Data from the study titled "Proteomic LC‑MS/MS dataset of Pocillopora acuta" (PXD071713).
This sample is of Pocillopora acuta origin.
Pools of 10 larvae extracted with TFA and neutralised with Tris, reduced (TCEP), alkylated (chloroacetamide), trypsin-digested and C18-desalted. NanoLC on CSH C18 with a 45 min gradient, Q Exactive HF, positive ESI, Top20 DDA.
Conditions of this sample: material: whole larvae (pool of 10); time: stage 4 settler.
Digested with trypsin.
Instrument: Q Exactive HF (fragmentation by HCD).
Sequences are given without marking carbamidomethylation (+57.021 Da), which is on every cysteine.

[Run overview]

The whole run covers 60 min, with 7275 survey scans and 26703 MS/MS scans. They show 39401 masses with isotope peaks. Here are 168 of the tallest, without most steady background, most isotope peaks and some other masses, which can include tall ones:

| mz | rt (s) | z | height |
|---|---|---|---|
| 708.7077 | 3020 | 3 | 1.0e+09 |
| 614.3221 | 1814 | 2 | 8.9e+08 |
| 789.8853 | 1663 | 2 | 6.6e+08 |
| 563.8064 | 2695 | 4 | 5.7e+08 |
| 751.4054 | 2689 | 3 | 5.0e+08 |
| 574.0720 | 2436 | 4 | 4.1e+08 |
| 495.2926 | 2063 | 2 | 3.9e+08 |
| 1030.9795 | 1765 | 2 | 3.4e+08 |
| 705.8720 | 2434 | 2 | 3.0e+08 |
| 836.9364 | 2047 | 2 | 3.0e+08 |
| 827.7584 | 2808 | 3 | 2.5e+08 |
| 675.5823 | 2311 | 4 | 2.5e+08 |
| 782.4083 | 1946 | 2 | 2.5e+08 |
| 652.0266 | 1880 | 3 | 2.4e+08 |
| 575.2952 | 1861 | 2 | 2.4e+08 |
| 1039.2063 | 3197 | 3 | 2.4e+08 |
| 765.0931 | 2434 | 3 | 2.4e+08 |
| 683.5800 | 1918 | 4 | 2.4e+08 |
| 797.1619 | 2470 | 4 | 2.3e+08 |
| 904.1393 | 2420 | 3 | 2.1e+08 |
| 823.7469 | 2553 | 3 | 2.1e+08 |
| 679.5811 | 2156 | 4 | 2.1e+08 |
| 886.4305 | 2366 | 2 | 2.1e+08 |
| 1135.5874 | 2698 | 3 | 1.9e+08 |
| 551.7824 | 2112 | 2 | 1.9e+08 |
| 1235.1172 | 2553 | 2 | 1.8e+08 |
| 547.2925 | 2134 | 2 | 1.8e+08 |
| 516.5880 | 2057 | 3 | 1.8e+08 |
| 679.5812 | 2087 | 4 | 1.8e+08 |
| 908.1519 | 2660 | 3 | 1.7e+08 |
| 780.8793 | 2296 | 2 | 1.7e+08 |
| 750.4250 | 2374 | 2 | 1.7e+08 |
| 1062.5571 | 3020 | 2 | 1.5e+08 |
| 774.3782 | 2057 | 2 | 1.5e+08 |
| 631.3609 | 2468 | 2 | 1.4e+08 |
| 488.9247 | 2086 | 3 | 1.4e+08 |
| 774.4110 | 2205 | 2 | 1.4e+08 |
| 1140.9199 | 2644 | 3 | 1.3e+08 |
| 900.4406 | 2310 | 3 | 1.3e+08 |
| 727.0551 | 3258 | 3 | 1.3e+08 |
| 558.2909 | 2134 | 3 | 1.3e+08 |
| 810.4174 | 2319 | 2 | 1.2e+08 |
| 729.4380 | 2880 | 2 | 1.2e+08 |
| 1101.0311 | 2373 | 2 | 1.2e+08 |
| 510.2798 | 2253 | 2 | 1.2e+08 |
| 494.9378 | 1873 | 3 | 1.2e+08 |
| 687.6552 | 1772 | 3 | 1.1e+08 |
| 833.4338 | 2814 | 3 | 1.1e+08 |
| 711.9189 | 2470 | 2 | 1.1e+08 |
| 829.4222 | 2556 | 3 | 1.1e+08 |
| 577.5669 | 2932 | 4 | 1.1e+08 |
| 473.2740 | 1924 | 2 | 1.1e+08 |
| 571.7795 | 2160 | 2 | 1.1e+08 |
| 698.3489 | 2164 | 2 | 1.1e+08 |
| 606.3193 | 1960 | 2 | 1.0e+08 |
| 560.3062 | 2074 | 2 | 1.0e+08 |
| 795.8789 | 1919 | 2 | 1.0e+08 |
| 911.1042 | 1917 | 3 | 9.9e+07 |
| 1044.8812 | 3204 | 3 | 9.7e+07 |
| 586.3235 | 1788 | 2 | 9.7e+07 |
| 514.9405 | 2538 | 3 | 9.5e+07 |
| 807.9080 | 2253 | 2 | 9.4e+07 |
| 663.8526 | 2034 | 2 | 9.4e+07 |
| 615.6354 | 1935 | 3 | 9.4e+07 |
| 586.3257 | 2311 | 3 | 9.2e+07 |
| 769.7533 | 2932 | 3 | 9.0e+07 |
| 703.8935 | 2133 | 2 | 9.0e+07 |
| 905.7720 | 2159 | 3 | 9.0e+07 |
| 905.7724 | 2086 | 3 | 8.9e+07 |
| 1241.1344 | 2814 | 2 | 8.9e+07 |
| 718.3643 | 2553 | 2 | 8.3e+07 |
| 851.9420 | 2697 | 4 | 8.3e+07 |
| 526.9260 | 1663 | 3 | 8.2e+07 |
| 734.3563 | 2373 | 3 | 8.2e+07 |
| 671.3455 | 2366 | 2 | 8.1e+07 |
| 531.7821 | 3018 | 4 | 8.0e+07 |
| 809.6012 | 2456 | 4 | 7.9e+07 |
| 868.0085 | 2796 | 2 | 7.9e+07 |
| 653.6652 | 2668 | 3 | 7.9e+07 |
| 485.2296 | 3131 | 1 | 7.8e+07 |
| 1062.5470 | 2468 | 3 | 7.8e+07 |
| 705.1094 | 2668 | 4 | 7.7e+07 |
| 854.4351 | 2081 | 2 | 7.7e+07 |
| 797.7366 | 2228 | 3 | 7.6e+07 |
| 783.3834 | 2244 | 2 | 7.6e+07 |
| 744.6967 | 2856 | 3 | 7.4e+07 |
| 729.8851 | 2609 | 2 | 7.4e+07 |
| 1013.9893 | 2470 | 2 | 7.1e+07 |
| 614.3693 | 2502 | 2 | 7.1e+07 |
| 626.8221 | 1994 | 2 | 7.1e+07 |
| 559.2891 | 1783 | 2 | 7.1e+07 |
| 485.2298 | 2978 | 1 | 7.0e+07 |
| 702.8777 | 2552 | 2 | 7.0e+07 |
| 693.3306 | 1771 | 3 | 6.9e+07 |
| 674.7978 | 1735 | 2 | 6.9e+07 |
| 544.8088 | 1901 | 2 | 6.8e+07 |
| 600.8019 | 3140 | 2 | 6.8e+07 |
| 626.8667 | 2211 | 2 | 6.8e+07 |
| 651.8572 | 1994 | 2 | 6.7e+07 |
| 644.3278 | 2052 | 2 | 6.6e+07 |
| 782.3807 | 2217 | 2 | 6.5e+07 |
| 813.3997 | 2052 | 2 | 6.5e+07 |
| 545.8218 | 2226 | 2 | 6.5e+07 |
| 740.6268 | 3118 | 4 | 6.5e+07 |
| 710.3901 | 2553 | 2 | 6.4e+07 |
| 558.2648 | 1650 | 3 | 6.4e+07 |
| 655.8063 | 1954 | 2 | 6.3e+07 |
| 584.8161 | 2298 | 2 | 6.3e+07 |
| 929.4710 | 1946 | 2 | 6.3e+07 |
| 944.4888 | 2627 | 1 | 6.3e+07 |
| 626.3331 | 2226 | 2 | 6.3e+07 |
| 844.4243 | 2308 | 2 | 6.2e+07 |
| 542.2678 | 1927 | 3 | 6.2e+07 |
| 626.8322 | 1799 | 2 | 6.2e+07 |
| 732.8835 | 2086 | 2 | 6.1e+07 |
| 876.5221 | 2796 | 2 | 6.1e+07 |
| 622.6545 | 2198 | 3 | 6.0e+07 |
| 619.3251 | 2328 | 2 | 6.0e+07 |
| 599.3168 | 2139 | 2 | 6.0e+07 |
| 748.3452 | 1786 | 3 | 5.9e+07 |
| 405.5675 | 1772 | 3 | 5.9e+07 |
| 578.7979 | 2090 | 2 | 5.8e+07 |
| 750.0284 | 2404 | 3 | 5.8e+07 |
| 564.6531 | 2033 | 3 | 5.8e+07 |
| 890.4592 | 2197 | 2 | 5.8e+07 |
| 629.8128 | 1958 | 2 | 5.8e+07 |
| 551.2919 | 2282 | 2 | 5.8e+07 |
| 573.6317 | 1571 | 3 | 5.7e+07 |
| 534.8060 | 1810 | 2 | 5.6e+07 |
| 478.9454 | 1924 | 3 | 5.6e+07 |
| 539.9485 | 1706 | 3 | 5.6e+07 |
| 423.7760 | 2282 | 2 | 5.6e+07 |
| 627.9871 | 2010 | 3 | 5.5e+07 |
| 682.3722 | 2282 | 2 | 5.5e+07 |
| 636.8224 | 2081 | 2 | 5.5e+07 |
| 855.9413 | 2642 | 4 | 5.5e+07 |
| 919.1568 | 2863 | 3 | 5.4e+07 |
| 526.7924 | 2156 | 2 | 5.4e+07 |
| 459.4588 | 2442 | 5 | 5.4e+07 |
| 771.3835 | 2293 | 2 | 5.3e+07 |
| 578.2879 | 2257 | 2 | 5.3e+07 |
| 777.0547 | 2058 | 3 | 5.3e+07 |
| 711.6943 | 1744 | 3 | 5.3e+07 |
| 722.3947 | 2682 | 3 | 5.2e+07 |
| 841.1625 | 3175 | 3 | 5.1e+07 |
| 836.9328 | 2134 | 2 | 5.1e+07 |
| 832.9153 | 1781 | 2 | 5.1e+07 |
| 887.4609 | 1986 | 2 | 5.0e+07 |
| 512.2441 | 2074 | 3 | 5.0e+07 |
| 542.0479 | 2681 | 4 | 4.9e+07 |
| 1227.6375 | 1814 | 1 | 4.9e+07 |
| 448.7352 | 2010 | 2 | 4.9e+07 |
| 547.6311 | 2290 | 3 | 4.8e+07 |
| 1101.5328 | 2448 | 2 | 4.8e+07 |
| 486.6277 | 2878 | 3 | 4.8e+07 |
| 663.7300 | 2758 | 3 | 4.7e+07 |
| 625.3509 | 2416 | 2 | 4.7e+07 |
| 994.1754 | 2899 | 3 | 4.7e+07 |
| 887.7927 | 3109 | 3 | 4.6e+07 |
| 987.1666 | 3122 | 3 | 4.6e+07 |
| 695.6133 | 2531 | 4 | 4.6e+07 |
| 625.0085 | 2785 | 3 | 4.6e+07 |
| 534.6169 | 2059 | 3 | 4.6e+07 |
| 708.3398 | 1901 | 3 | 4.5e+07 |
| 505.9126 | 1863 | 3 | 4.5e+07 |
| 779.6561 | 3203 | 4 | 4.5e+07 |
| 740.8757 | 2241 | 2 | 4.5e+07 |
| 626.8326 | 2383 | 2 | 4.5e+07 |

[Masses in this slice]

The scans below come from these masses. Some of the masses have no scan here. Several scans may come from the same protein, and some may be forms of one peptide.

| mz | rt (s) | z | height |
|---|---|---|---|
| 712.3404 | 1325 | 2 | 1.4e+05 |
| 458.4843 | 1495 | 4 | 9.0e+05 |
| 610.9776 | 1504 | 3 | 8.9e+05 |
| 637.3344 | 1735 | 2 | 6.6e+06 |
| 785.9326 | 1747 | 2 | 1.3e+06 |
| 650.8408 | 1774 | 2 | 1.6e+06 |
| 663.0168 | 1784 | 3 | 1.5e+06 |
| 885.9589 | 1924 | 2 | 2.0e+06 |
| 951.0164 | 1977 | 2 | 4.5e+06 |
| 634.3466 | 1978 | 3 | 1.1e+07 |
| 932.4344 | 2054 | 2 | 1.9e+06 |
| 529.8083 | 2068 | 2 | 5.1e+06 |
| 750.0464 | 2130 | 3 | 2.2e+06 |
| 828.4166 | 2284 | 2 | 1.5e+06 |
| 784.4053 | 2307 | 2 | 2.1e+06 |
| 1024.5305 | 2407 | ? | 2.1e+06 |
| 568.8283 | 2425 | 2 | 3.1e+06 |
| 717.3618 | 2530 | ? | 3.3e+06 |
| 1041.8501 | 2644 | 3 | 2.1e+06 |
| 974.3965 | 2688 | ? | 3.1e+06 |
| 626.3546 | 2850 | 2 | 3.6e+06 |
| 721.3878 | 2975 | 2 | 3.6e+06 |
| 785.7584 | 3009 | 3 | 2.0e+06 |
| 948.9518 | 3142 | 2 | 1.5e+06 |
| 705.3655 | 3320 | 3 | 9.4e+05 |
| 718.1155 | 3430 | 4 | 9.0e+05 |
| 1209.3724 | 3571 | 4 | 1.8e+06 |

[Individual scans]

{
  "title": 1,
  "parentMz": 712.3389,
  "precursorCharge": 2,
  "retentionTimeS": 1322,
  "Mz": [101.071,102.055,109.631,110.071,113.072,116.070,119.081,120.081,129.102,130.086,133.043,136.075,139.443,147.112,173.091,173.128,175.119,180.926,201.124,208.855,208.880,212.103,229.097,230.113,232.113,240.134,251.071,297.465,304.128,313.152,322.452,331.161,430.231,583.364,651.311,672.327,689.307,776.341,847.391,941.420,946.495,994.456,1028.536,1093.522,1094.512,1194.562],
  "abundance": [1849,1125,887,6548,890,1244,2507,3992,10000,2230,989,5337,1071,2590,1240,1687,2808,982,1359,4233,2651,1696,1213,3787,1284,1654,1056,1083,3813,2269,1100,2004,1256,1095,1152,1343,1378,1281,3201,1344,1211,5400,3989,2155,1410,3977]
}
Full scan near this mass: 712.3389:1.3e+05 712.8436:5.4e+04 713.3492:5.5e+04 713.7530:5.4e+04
Rank 1: TQTVFSAQADAER [probable, 90%]
Peaks accounted for: 101.071 -> imm Q, 102.055 -> imm E, 120.081 -> imm F, 175.119 -> y1, 212.103 -> b2-H2O, 230.113 -> b2, 313.152 -> b3-H2O, 331.161 -> b3, 430.231 -> b4, 847.391 -> y8, 994.456 -> y9, 1093.522 -> y10, 1194.562 -> y11

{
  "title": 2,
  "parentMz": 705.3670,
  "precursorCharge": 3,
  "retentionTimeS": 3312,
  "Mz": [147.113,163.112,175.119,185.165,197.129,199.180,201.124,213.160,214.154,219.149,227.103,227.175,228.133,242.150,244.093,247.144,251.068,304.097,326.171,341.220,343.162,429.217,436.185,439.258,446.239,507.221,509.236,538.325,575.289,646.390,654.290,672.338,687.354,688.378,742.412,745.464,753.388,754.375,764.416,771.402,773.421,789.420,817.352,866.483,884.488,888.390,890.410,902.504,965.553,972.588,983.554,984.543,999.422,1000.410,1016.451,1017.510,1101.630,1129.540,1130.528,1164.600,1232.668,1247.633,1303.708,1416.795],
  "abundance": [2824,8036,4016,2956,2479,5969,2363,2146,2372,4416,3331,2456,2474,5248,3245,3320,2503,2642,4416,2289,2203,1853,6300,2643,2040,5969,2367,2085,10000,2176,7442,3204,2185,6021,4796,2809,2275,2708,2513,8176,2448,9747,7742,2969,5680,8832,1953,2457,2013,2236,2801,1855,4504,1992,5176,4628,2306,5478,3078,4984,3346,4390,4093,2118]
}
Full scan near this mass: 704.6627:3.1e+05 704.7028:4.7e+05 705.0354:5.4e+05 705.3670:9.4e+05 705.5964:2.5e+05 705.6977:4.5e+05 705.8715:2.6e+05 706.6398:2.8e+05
Rank 1: QLGFPEVLVIQAYFACEK isolated at M+2 [secure, 99%]
Peaks accounted for: 147.113 -> y1, 214.154 -> a2, 242.150 -> b2, 326.171 -> internal PEV, 341.220 -> internal VIQ, 429.217 -> b4-NH3, 436.185 -> y3, 446.239 -> b4, 507.221 -> y4, 538.325 -> internal PEVLV, 654.290 -> y5, 672.338 -> b6, 753.388 -> b7-H2O, 754.375 -> b7-NH3, 771.402 -> b7, 817.352 -> y6, 866.483 -> b8-H2O, 884.488 -> b8, 888.390 -> y7, 965.553 -> b9-H2O, 983.554 -> b9, 999.422 -> y8-NH3, 1016.451 -> y8, 1129.540 -> y9

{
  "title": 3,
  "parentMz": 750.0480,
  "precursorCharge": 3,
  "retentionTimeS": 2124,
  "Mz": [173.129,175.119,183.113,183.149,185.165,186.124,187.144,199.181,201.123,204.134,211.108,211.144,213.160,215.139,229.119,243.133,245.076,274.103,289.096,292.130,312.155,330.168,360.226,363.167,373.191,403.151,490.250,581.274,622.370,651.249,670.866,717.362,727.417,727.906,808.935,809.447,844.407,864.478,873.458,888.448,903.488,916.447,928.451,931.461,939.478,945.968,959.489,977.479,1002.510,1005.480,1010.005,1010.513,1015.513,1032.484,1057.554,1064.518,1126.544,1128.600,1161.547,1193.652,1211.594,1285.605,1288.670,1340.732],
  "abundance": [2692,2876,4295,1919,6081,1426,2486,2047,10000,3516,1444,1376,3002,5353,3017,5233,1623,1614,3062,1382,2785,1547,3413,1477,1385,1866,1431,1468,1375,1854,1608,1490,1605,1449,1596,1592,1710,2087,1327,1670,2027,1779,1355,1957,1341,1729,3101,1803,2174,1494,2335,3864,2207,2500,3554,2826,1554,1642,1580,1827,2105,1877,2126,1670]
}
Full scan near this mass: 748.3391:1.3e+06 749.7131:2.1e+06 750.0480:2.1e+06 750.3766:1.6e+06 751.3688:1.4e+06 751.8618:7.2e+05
Rank 1: LEIDESATVADLKNQLETEK isolated at M+2 [uncertain, 55%] / something else [uncertain, 45%]
Peaks accounted for: 215.139 -> a2, 243.133 -> b2, 844.407 -> y7-NH3, 888.448 -> y16 2+, 945.968 -> y17 2+, 977.479 -> b18-NH3 2+, 1002.510 -> y18 2+, 1288.670 -> y11

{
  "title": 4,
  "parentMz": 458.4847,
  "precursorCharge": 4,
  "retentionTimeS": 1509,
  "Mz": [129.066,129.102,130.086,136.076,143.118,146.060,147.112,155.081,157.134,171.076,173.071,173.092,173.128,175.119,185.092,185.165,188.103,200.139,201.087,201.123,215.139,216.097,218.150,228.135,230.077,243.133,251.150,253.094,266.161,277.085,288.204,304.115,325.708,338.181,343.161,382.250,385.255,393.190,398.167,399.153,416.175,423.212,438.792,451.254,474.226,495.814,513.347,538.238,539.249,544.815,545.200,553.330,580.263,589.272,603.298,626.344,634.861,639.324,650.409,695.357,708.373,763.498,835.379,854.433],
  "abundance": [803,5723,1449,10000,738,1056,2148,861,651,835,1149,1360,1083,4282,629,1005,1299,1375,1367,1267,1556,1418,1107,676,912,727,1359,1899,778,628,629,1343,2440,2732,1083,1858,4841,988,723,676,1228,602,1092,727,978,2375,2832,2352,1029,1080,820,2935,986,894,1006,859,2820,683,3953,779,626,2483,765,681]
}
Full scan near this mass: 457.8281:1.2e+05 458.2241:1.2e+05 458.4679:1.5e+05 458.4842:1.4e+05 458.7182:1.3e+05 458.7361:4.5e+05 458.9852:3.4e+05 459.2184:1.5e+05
Rank 1: NTAEM(+15.99)YDNILHKPLR [secure, 99%]
Peaks accounted for: 136.076 -> imm Y, 155.081 -> internal TA-H2O, 173.092 -> internal TA, 175.119 -> y1, 188.103 -> a2, 200.139 -> internal NI-CO, 201.087 -> internal AE, 216.097 -> b2, 228.135 -> internal NI, 230.077 -> internal DN, 251.150 -> internal LH, 266.161 -> internal HK, 277.085 -> internal EM(+15.99), 288.204 -> y2, 325.708 -> y5 2+, 343.161 -> internal DNI, 382.250 -> y6 2+, 385.255 -> y3, 398.167 -> b4-H2O, 399.153 -> b4-NH3, 416.175 -> b4, 438.792 -> y7 2+, 495.814 -> y8 2+, 513.347 -> y4, 544.815 -> y9-NH3 2+, 545.200 -> b5-H2O, 553.330 -> y9 2+, 626.344 -> y10-NH3 2+, 634.861 -> y10 2+, 650.409 -> y5, 708.373 -> y11 2+, 763.498 -> y6

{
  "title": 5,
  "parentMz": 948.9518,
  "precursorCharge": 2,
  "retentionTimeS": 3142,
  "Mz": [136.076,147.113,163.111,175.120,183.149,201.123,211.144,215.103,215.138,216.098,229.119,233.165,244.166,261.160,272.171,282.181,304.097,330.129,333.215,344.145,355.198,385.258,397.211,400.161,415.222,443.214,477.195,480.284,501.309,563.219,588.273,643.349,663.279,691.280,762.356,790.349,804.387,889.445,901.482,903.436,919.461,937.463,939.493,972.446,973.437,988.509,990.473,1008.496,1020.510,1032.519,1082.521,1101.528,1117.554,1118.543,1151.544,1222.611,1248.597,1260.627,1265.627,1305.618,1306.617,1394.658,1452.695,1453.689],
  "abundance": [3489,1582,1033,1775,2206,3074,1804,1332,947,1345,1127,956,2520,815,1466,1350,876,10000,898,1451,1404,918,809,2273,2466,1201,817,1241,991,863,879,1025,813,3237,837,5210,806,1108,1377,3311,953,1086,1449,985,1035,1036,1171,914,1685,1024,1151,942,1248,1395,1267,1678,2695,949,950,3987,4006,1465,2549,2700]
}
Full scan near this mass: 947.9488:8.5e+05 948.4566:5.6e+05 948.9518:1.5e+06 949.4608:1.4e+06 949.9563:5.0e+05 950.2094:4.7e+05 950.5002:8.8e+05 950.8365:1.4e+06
Rank 1: VDDIFGPMTEFYFSVK isolated at M+2 [secure, 99%]
Peaks accounted for: 136.076 -> imm Y, 147.113 -> y1, 215.103 -> b2, 330.129 -> b3, 333.215 -> y3, 344.145 -> internal DDI, 415.222 -> a4, 443.214 -> b4, 480.284 -> y4, 643.349 -> y5, 919.461 -> y7, 1020.510 -> y8, 1151.544 -> y9, 1248.597 -> y10, 1305.618 -> y11, 1306.617 -> y11 13C, 1452.695 -> y12, 1453.689 -> y12 13C

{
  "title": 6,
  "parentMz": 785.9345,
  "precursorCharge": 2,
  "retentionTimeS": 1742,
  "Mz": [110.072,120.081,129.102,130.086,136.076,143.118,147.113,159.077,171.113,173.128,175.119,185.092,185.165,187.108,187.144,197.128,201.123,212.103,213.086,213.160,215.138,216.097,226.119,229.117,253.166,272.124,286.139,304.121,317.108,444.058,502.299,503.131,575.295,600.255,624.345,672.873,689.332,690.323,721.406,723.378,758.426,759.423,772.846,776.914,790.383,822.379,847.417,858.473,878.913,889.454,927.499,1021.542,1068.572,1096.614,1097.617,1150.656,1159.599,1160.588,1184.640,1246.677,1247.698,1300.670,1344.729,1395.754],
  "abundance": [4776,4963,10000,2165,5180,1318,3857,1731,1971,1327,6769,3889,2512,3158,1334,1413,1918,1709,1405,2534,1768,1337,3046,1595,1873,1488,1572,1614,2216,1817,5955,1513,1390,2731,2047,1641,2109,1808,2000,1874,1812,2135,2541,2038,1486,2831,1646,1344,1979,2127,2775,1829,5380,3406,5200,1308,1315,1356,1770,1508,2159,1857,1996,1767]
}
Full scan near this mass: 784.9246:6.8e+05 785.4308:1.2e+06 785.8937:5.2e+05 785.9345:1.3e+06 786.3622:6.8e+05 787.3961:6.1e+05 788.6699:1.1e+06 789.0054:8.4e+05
Rank 1: IRAEEIQIDVVER isolated at M+1 [uncertain, 55%] / something else [uncertain, 45%]
Peaks accounted for: 175.119 -> y1, 253.166 -> b2-NH3, 502.299 -> y4, 776.914 -> prec-NH3 2+, 858.473 -> y7, 1068.572 -> b9, 1300.670 -> y11, 1395.754 -> b12

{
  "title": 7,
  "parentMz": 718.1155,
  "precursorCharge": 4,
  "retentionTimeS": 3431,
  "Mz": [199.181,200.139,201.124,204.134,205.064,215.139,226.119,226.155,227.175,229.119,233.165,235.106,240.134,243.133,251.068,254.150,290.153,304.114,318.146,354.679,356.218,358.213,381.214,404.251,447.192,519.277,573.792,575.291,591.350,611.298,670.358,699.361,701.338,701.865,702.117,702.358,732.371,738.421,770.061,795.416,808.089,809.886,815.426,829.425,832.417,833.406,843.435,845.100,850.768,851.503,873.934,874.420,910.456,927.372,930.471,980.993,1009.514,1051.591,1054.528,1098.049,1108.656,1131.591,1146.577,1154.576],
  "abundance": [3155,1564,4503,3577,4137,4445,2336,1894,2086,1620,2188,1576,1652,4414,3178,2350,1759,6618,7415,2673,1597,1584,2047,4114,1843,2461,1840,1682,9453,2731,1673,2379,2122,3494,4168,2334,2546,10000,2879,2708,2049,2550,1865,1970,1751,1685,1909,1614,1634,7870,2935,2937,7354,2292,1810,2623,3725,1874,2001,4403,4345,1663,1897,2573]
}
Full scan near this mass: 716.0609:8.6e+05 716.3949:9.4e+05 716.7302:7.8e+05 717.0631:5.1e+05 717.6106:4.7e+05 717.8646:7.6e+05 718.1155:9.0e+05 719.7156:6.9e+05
Rank 1: M(+15.99)GIEILSFTIKDIEDHVDYLDSLGK isolated at M+2 [secure, 99%]
Peaks accounted for: 204.134 -> y2, 205.064 -> b2, 254.150 -> b3-CH4SO, 290.153 -> a3, 318.146 -> b3, 356.218 -> internal IEI, 404.251 -> y4, 447.192 -> b4, 519.277 -> y5, 573.792 -> y10 2+, 732.371 -> y19 3+, 770.061 -> y20 3+, 795.416 -> y7, 809.886 -> y14 2+, 850.768 -> y22 3+, 873.934 -> y15 2+, 910.456 -> y8, 930.471 -> y16 2+, 980.993 -> y17 2+, 1009.514 -> y9, 1054.528 -> y18 2+, 1098.049 -> y19 2+, 1146.577 -> y10, 1154.576 -> y20 2+

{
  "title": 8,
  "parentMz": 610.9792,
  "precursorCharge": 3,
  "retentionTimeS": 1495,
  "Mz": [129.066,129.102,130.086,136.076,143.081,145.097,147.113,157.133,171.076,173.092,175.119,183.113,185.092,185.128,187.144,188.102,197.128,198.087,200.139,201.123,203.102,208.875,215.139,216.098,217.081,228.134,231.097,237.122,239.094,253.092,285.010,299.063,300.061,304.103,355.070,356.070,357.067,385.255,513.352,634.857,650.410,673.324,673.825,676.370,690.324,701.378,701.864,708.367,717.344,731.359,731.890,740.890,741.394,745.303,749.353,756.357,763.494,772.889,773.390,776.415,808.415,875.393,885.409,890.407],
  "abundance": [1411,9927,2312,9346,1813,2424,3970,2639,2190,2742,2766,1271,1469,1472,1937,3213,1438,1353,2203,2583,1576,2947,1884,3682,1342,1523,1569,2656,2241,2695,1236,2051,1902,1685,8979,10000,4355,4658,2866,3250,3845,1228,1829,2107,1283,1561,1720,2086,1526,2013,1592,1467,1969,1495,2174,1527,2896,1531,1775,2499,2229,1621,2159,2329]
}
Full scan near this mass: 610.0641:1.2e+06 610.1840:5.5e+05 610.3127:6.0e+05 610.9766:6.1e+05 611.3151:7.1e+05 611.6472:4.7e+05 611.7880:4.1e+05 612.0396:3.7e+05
Same neutral mass as scan 4, at another charge and at about the same time. The peaks in common include scan 4's b2, y1, y3, y4, y5, y6 and y10 2+.
Rank 1: NTAEM(+15.99)YDNILHKPLR [secure, 99%]
Peaks accounted for: 136.076 -> imm Y, 175.119 -> y1, 188.102 -> a2, 198.087 -> b2-H2O, 216.098 -> b2, 385.255 -> y3, 513.352 -> y4, 634.857 -> y10 2+, 650.410 -> y5, 763.494 -> y6, 776.415 -> y13-CH4SO 2+, 808.415 -> y13 2+

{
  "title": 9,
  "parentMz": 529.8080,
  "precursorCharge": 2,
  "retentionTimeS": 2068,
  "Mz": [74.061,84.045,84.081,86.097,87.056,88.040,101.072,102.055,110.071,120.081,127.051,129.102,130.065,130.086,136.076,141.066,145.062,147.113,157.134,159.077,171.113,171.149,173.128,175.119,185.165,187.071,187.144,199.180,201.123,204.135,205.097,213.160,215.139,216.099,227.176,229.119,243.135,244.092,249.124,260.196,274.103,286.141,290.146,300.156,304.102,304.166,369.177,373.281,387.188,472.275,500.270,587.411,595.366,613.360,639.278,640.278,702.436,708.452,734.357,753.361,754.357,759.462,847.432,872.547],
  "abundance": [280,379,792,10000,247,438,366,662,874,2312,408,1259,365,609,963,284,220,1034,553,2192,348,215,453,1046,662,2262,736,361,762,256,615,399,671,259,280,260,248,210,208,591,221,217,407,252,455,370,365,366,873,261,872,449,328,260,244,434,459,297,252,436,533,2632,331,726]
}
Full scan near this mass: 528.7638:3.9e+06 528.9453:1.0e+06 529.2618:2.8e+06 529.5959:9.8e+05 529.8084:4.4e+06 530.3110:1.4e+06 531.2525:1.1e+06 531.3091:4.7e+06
Rank 1: DALGDTLIIK [secure, 99%]
Peaks accounted for: 74.061 -> imm T, 84.081 -> imm K-NH3, 86.097 -> imm L/I, 88.040 -> a1, 129.102 -> y1-H2O, 130.086 -> y1-NH3, 147.113 -> y1, 159.077 -> a2, 171.113 -> internal LG, 187.071 -> b2, 187.144 -> internal TL-CO, 199.180 -> internal LI-CO, 215.139 -> internal TL, 227.176 -> internal LI, 260.196 -> y2, 274.103 -> internal GDT, 286.141 -> internal LGD, 300.156 -> b3, 373.281 -> y3, 387.188 -> internal LGDT, 587.411 -> y5, 702.436 -> y6, 759.462 -> y7, 872.547 -> y8

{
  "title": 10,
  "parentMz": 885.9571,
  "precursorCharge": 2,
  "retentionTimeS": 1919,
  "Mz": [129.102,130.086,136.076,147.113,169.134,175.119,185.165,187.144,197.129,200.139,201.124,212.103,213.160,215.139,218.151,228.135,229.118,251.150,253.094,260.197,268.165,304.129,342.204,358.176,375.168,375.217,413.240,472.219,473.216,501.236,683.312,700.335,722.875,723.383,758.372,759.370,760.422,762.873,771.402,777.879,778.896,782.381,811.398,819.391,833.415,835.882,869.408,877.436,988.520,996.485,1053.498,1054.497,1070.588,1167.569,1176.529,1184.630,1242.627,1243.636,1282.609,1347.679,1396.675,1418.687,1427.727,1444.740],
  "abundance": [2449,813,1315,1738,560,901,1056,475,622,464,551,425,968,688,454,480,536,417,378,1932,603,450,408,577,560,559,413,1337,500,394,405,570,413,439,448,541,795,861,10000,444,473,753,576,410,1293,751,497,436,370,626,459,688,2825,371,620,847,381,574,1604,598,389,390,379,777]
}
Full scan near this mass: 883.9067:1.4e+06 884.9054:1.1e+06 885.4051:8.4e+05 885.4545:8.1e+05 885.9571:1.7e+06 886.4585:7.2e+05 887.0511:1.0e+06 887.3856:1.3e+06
Rank 1: IDPPYNPNVSGQLDLK isolated at M+1 [secure, 99%]
Peaks accounted for: 129.102 -> y1-H2O, 130.086 -> y1-NH3, 136.076 -> imm Y, 147.113 -> y1, 201.124 -> a2, 212.103 -> internal NP, 229.118 -> b2, 260.197 -> y2, 342.204 -> internal LDL, 358.176 -> internal PPY, 375.168 -> internal PYN, 375.217 -> y3, 472.219 -> internal PPYN, 683.312 -> b6-NH3, 700.335 -> b6, 722.875 -> y13 2+, 760.422 -> y7, 771.402 -> y14 2+, 1070.588 -> y10, 1184.630 -> y11, 1282.609 -> b12, 1347.679 -> y12, 1427.727 -> y13-NH3, 1444.740 -> y13

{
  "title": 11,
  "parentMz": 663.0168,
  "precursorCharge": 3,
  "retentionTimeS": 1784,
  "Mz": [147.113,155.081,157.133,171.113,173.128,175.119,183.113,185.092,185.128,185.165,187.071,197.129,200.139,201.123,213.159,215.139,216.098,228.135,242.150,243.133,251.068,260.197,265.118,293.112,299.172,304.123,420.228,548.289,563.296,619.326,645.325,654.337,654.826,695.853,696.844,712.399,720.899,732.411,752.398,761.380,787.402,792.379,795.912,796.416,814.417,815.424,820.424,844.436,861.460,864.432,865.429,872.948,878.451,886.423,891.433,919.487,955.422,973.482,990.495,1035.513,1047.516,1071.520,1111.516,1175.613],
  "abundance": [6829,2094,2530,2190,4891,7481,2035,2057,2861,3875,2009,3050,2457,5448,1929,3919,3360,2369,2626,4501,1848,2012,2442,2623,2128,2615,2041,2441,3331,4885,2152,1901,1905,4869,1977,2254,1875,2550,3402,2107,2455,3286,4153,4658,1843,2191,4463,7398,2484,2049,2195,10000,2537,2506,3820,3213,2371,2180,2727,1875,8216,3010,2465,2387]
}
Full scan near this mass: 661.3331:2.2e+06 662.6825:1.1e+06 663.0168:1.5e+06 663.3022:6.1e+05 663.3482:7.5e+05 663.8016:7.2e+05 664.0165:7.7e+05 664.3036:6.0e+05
Rank 1: GALGPSISQKGEEIAQCIK isolated at M+1 [secure, 99%]
Peaks accounted for: 147.113 -> y1, 242.150 -> b3, 260.197 -> y2, 299.172 -> b4, 420.228 -> y3, 548.289 -> y4, 563.296 -> b12 2+, 619.326 -> y5, 695.853 -> y12 2+, 732.411 -> y6, 752.398 -> y13 2+, 787.402 -> y14-NH3 2+, 795.912 -> y14 2+, 796.416 -> y14 2+ 13C, 844.436 -> y15 2+, 861.460 -> y7, 864.432 -> y16-NH3 2+, 872.948 -> y16 2+, 990.495 -> y8, 1047.516 -> y9, 1175.613 -> y10

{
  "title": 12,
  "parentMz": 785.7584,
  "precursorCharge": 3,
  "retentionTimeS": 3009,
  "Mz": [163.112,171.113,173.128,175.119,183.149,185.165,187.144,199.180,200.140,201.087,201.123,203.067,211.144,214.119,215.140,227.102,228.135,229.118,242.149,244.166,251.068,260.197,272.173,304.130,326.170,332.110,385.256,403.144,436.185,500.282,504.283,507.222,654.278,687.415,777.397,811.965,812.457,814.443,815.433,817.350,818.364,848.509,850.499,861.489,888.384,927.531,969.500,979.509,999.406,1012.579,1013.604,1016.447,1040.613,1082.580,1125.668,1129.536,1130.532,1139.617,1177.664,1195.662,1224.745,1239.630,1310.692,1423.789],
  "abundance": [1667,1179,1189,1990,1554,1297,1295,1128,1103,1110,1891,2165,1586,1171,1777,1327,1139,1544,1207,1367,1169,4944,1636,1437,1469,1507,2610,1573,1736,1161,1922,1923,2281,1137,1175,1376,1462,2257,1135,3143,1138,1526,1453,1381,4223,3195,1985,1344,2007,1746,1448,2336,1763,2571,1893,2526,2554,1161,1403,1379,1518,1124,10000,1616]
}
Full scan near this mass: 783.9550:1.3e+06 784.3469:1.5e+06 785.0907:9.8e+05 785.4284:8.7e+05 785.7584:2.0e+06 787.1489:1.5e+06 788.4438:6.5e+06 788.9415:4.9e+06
Rank 1: LKQLGFPEVLVIQAYFACEK isolated at M+2 [secure, 99%]
Peaks accounted for: 326.170 -> internal PEV, 436.185 -> y3, 507.222 -> y4, 687.415 -> b6, 817.350 -> y6, 850.499 -> b15 2+, 888.384 -> y7, 999.406 -> y8-NH3, 1012.579 -> b9, 1016.447 -> y8, 1125.668 -> b10, 1129.536 -> y9, 1130.532 -> y9 13C, 1224.745 -> b11

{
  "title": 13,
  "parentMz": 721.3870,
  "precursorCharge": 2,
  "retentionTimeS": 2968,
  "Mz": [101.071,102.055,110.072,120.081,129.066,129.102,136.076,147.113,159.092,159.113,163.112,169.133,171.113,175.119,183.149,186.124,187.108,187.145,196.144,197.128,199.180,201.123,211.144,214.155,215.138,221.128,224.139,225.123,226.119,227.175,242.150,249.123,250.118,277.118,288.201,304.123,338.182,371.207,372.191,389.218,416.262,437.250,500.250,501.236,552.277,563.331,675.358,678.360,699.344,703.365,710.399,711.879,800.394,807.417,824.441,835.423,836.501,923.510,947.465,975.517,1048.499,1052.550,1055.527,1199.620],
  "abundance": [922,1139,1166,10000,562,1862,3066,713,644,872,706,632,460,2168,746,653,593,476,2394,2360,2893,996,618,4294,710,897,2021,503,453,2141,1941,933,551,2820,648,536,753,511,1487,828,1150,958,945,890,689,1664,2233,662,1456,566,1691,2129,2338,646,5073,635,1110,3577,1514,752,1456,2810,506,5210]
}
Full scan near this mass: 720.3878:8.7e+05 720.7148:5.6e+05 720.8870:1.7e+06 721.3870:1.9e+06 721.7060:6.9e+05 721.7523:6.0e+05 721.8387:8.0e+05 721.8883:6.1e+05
Rank 1: QLFEVNFFGALR isolated at M+1 [secure, 99%]
Peaks accounted for: 101.071 -> a1, 102.055 -> imm E, 120.081 -> imm F, 129.066 -> internal GA, 175.119 -> y1, 214.155 -> a2, 224.139 -> b2-H2O, 225.123 -> b2-NH3, 242.150 -> b2, 249.123 -> internal FE-CO, 277.118 -> internal FE, 288.201 -> y2, 371.207 -> b3-H2O, 372.191 -> b3-NH3, 389.218 -> b3, 416.262 -> y4, 500.250 -> b4-H2O, 501.236 -> b4-NH3, 563.331 -> y5, 710.399 -> y6, 711.879 -> prec-H2O 2+, 807.417 -> y7-NH3, 824.441 -> y7, 923.510 -> y8, 1052.550 -> y9, 1199.620 -> y10

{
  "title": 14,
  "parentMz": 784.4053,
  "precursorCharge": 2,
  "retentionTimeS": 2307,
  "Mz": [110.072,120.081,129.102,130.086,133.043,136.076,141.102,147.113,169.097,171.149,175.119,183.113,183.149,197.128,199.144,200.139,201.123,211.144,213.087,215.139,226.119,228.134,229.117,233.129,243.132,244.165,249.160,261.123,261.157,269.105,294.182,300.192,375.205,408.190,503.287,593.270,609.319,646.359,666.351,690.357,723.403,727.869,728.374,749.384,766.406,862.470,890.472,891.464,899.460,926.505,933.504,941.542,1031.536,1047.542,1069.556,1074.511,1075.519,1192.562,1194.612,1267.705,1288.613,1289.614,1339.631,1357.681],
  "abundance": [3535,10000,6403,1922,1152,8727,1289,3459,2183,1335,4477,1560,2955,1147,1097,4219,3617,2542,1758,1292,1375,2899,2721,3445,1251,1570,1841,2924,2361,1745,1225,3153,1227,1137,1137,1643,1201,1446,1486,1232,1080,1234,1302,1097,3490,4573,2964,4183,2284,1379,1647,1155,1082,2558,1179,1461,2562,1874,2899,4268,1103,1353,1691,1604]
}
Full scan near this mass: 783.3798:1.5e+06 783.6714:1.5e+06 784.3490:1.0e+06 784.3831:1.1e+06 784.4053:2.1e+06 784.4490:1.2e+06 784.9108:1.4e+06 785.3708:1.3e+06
Rank 1: IPYFNAPVYLENK [probable, 90%]
Peaks accounted for: 120.081 -> imm F, 129.102 -> y1-H2O, 130.086 -> y1-NH3, 136.076 -> imm Y, 147.113 -> y1, 183.149 -> a2, 211.144 -> b2, 261.157 -> y2, 408.190 -> internal PYF, 503.287 -> y4, 593.270 -> internal PYFNA, 666.351 -> y5, 727.869 -> y12 2+, 728.374 -> y12 2+ 13C, 862.470 -> y7, 933.504 -> y8, 1047.542 -> y9, 1194.612 -> y10, 1357.681 -> y11

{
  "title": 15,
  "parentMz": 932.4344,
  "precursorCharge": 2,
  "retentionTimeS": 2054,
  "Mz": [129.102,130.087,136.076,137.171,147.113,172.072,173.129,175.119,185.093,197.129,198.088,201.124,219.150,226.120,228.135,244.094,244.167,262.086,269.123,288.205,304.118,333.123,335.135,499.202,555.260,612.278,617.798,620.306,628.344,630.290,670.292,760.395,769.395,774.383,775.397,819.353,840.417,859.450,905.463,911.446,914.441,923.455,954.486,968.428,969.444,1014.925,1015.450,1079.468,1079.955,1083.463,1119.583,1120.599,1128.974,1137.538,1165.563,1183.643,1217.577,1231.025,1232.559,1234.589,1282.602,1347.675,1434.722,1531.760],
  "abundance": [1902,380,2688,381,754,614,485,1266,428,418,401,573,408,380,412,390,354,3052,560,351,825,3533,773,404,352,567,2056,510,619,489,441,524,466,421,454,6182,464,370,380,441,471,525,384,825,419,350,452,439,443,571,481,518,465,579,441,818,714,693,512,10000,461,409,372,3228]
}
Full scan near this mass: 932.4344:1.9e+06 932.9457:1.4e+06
Rank 1: M(+15.99)NAPSIPPENFTCLTR [probable, 90%]
Peaks accounted for: 173.129 -> internal SI-CO, 175.119 -> y1, 185.093 -> internal PS, 198.088 -> b2-CH4SO, 201.124 -> internal SI, 244.094 -> internal EN, 262.086 -> b2, 269.123 -> b3-CH4SO, 333.123 -> b3, 499.202 -> b5-H2O, 612.278 -> b6-H2O, 617.798 -> y10 2+, 630.290 -> b6, 760.395 -> b8-CH4SO, 911.446 -> y7, 1137.538 -> y9, 1234.589 -> y10, 1347.675 -> y11, 1531.760 -> y13

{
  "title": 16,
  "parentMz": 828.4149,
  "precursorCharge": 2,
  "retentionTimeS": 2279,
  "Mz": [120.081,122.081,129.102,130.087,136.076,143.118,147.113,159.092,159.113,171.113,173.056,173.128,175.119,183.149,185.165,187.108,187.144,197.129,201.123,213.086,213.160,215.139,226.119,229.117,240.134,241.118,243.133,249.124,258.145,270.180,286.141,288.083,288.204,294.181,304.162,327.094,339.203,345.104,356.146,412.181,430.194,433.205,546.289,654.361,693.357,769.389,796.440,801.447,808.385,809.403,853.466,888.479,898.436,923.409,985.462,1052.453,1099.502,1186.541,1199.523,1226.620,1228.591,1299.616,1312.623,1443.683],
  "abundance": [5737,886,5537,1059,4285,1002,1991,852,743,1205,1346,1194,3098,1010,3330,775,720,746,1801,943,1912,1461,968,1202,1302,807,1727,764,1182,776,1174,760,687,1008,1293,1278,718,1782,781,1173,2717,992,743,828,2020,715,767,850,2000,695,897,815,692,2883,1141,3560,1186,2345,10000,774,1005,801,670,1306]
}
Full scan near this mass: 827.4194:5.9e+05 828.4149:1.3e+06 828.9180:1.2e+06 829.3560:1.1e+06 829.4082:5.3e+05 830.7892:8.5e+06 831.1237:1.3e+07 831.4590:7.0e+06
Rank 1: VLGSLSNSEDFAAAFK [secure, 99%]
Peaks accounted for: 120.081 -> imm F, 129.102 -> y1-H2O, 130.087 -> y1-NH3, 147.113 -> y1, 185.165 -> a2, 213.160 -> b2, 240.134 -> internal LGS-H2O, 258.145 -> internal LGS, 270.180 -> b3, 294.181 -> y2, 339.203 -> b4-H2O, 654.361 -> y6, 769.389 -> y7, 898.436 -> y8, 985.462 -> y9, 1099.502 -> y10, 1186.541 -> y11, 1299.616 -> y12, 1443.683 -> y14
Probable co-eluting peptide: GDDGIFEDDFIEER, charge 2, m/z 828.85; its peaks: 173.056 -> b2, 175.119 -> y1, 288.083 -> b3, 304.162 -> y2, 345.104 -> b4, 433.205 -> y3, 546.289 -> y4, 693.357 -> y5, 808.385 -> y6, 923.409 -> y7, 1052.453 -> y8, 1199.523 -> y9

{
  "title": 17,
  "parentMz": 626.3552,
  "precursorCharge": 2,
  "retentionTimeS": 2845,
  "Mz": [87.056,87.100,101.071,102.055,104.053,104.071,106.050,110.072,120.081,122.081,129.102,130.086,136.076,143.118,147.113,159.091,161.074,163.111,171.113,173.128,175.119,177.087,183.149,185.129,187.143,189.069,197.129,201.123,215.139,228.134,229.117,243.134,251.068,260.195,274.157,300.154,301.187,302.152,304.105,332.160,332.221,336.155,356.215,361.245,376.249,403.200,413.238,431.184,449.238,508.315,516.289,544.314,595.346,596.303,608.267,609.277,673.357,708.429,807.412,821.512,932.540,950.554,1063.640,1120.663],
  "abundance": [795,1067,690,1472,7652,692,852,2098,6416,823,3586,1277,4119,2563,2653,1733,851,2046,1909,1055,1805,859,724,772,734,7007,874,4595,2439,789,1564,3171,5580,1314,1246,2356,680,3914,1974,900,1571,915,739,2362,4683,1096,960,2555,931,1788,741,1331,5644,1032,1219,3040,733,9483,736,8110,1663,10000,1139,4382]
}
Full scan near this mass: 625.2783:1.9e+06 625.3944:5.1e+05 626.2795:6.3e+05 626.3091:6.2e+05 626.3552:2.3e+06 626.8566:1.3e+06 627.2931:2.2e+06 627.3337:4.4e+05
Rank 1: MGIEILSFTIK [secure, 99%]
Peaks accounted for: 102.055 -> imm E, 104.053 -> imm M, 120.081 -> imm F, 129.102 -> y1-H2O, 130.086 -> y1-NH3, 143.118 -> internal GI-CO, 147.113 -> y1, 161.074 -> a2, 171.113 -> internal GI, 173.128 -> internal LS-CO, 187.143 -> internal TI-CO, 189.069 -> b2, 197.129 -> internal TI-H2O, 201.123 -> internal LS, 215.139 -> internal TI, 243.134 -> internal IE, 260.195 -> y2, 274.157 -> a3, 300.154 -> internal GIE, 302.152 -> b3, 336.155 -> internal SFT, 356.215 -> internal IEI, 361.245 -> y3, 413.238 -> internal GIEI, 449.238 -> internal LSFT, 508.315 -> y4, 595.346 -> y5, 708.429 -> y6, 821.512 -> y7, 932.540 -> y8-H2O, 950.554 -> y8, 1063.640 -> y9, 1120.663 -> y10

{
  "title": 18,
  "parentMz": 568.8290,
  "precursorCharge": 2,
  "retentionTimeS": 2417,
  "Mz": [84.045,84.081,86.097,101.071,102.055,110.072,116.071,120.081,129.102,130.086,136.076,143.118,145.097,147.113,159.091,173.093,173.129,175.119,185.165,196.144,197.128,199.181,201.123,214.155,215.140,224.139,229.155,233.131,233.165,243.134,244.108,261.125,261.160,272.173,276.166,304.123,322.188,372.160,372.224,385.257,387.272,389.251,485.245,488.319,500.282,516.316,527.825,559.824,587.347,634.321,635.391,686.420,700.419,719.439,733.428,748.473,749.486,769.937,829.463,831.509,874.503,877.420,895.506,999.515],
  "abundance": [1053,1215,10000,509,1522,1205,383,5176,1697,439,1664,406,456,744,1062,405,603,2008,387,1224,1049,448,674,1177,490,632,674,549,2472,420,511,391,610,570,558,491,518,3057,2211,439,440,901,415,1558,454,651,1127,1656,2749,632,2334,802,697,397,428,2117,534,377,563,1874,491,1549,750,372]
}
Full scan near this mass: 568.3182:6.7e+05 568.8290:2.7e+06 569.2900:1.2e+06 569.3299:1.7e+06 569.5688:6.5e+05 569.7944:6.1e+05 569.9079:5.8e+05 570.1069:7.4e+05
Rank 1: QIM(+15.99)LFVLTR [secure, 99%]
Peaks accounted for: 84.045 -> imm Q-NH3, 86.097 -> imm L/I, 101.071 -> a1, 120.081 -> imm F, 175.119 -> y1, 197.128 -> internal LT-H2O, 214.155 -> a2, 215.140 -> internal LT, 224.139 -> b2-H2O, 233.131 -> internal IM(+15.99)-CO, 233.165 -> internal LF-CO, 261.125 -> internal IM(+15.99), 261.160 -> internal LF, 276.166 -> y2, 372.160 -> b3-NH3, 372.224 -> y3-NH3, 389.251 -> y3, 485.245 -> b4-NH3, 488.319 -> y4, 559.824 -> prec-H2O 2+, 635.391 -> y5, 748.473 -> y6, 831.509 -> y7-CH4SO, 895.506 -> y7

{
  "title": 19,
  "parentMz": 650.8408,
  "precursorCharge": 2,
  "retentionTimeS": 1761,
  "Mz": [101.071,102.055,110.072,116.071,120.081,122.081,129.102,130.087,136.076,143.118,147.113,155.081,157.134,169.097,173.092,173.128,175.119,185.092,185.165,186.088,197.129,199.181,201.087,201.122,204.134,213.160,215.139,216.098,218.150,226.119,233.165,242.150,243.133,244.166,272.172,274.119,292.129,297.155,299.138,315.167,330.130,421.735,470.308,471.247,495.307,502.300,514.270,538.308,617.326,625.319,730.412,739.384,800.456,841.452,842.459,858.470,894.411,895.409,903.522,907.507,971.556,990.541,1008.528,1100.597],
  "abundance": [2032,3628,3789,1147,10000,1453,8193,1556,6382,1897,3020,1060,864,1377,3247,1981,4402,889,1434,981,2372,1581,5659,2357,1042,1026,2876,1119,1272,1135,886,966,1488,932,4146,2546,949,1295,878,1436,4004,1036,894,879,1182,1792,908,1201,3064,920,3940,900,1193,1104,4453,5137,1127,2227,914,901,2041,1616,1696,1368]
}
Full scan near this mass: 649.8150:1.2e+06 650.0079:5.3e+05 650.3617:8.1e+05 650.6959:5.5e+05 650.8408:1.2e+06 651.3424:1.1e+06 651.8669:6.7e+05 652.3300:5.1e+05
Rank 1: AEEIQIDVVER [secure, 99%]
Peaks accounted for: 101.071 -> imm Q, 102.055 -> imm E, 173.092 -> a2, 175.119 -> y1, 201.087 -> b2, 330.130 -> b3, 502.300 -> y4, 617.326 -> y5, 730.412 -> y6, 858.470 -> y7, 971.556 -> y8, 1100.597 -> y9

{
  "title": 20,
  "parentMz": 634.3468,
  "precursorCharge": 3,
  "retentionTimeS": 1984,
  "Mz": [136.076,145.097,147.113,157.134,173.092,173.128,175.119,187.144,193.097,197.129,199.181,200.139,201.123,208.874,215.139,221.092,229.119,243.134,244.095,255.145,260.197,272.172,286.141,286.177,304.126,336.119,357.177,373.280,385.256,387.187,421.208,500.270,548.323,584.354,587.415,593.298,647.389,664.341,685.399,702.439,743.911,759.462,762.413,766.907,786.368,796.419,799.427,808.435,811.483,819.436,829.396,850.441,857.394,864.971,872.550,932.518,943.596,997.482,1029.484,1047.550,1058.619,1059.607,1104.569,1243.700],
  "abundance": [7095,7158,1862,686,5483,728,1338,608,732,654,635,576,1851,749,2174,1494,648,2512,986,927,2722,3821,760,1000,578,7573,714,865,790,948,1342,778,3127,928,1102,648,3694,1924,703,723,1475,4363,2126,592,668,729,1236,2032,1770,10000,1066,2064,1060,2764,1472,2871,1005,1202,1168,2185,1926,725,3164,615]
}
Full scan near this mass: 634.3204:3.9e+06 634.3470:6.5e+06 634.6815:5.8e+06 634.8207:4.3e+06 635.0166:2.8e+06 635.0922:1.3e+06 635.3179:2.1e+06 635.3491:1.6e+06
Compared with scan 9, the neutral mass is about 842.42 Da heavier. Shared peaks include that scan's y1, y2, y3, y5, y6, y7 and y8. Moved by the same mass: scan 9's b2 to 1029.484 (b10 here).
Rank 1: TALENEGKDALGDTLIIK [secure, 99%]
Peaks accounted for: 145.097 -> a2, 147.113 -> y1, 173.092 -> b2, 187.144 -> y3 2+, 260.197 -> y2, 286.141 -> internal LGD, 286.177 -> b3, 357.177 -> internal LEN, 373.280 -> y3, 387.187 -> internal LGDT, 587.415 -> y5, 702.439 -> y6, 743.911 -> y14 2+, 759.462 -> y7, 799.427 -> y15-H2O 2+, 808.435 -> y15 2+, 864.971 -> y16 2+, 872.550 -> y8, 943.596 -> y9, 1029.484 -> b10, 1058.619 -> y10

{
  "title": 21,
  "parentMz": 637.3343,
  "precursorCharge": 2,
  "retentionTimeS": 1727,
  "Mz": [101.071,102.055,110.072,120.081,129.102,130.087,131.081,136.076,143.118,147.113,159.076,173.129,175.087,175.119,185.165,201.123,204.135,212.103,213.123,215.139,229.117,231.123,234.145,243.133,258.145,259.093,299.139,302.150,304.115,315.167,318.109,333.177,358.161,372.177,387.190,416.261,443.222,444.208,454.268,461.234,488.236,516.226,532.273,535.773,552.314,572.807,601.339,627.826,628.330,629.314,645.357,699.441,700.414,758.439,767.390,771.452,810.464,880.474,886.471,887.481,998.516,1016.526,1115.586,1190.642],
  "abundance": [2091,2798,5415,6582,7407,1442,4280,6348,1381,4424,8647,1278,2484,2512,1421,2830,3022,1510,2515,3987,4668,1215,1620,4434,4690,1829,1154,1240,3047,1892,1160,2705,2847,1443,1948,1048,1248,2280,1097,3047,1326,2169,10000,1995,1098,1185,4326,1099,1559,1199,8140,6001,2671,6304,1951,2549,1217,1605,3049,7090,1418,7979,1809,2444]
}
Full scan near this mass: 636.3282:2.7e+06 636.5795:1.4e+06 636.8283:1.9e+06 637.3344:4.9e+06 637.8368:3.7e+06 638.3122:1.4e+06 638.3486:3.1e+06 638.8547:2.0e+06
Rank 1: SAVEEIIAQEGK [secure, 99%]
Peaks accounted for: 101.071 -> imm Q, 102.055 -> imm E, 129.102 -> y1-H2O, 130.087 -> y1-NH3, 131.081 -> a2, 147.113 -> y1, 159.076 -> b2, 201.123 -> internal VE-CO, 204.135 -> y2, 215.139 -> internal EI-CO, 229.117 -> internal VE, 243.133 -> internal EI, 258.145 -> b3, 259.093 -> internal EE, 315.167 -> y3-H2O, 333.177 -> y3, 358.161 -> internal VEE, 372.177 -> internal EEI, 387.190 -> b4, 443.222 -> y4-H2O, 444.208 -> y4-NH3, 461.234 -> y4, 488.236 -> a5, 516.226 -> b5, 532.273 -> y5, 628.330 -> prec-H2O 2+, 629.314 -> b6, 645.357 -> y6, 758.439 -> y7, 887.481 -> y8, 998.516 -> y9-H2O, 1016.526 -> y9, 1115.586 -> y10

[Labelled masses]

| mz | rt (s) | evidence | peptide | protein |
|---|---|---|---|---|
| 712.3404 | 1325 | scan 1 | TQTVFSAQADAER | Band 7 domain-containing protein (A0AAU9XNP6) |
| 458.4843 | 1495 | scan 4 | NTAEM(+15.99)YDNILHKPLR | Uncharacterized protein (A0AAU9WED0) |
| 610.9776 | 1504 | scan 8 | NTAEM(+15.99)YDNILHKPLR | Uncharacterized protein (A0AAU9WED0) |
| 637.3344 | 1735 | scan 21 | SAVEEIIAQEGK | Retinol dehydrogenase 8-like (A0AAU9XCT0) |
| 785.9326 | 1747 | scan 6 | IRAEEIQIDVVER isolated at M+1 (uncertain) | Band 7 domain-containing protein (A0AAU9XNP6), if the peptide is right |
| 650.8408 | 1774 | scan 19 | AEEIQIDVVER | Band 7 domain-containing protein (A0AAU9XNP6) |
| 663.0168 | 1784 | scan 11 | GALGPSISQKGEEIAQCIK isolated at M+1 | Retinol dehydrogenase 8-like (A0AAU9XCT0) |
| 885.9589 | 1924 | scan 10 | IDPPYNPNVSGQLDLK isolated at M+1 | Uncharacterized protein (A0AAU9WED0) |
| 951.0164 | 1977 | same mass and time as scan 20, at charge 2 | TALENEGKDALGDTLIIK | Retinol dehydrogenase 8-like (A0AAU9XCT0) |
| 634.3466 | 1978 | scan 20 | TALENEGKDALGDTLIIK | Retinol dehydrogenase 8-like (A0AAU9XCT0) |
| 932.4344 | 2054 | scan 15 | M(+15.99)NAPSIPPENFTCLTR | Malate dehydrogenase (A0A3M6U9A5) |
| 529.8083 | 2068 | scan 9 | DALGDTLIIK | Retinol dehydrogenase 8-like (A0AAU9XCT0) |
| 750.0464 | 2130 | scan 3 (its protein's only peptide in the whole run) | LEIDESATVADLKNQLETEK isolated at M+2 (uncertain) | UV excision repair protein RAD23 (A0A3M6TBG0), if the peptide is right (rests on one peptide) |
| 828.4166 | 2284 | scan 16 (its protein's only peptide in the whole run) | VLGSLSNSEDFAAAFK | Endothelin-converting enzyme 1 (A0A3M6UHG1) (rests on one peptide) |
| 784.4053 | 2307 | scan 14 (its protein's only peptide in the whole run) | IPYFNAPVYLENK | H/ACA ribonucleoprotein complex subunit (A0AAU9WID2) (rests on one peptide) |
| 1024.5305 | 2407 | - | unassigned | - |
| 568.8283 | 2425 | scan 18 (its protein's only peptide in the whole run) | QIM(+15.99)LFVLTR | Lipocalin/cytosolic fatty-acid binding domain-containing protein (A0A3M6U9J3) (rests on one peptide) |
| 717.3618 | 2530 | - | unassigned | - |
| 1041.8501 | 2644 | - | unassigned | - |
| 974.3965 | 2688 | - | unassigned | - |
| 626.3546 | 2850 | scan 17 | MGIEILSFTIK | Band 7 domain-containing protein (A0AAU9XNP6) |
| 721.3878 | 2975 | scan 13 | QLFEVNFFGALR isolated at M+1 | Retinol dehydrogenase 8-like (A0AAU9XCT0) |
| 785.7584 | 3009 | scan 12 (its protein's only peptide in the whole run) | LKQLGFPEVLVIQAYFACEK isolated at M+2 | UV excision repair protein RAD23 (A0A3M6TBG0) (rests on one peptide) |
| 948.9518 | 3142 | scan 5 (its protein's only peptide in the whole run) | VDDIFGPMTEFYFSVK isolated at M+2 | H/ACA ribonucleoprotein complex subunit (A0AAU9WID2) (rests on one peptide) |
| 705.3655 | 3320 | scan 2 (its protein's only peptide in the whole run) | QLGFPEVLVIQAYFACEK isolated at M+2 | UV excision repair protein RAD23 (A0A3M6TBG0) (rests on one peptide) |
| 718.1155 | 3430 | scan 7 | M(+15.99)GIEILSFTIKDIEDHVDYLDSLGK isolated at M+2 | Band 7 domain-containing protein (A0AAU9XNP6) |
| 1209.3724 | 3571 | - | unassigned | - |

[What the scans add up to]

- Scans 1, 7, 17 and 19: 4 peptides of Band 7 domain-containing protein (PMEA_00025158, A0AAU9XNP6, Pocillopora meandrina). These scans cover residues 193-217, 302-312 and 354-366 of its 527 residues. Scan 6 may belong here too.
- Scans 2 and 12: 2 peptides of UV excision repair protein RAD23 (pdam_00005915, A0A3M6TBG0, Pocillopora damicornis). These scans cover residues 327-346 of its 361 residues. Scan 3 may belong here too.
- Scans 4, 8 and 10: 2 peptides of Uncharacterized protein (PMEA_00004075, A0AAU9WED0, Pocillopora meandrina). These scans cover residues 359-373 and 426-441 of its 489 residues.
- Scans 5 and 14: 2 peptides of H/ACA ribonucleoprotein complex subunit (PMEA_00005974, A0AAU9WID2, Pocillopora meandrina). These scans cover residues 67-79 and 85-100 of its 186 residues.
- Scans 9, 11, 13, 20 and 21: 5 peptides of Retinol dehydrogenase 8-like (PMEA_00020732, A0AAU9XCT0, Pocillopora meandrina). These scans cover residues 45-62, 74-85, 111-122 and 223-241 of its 289 residues.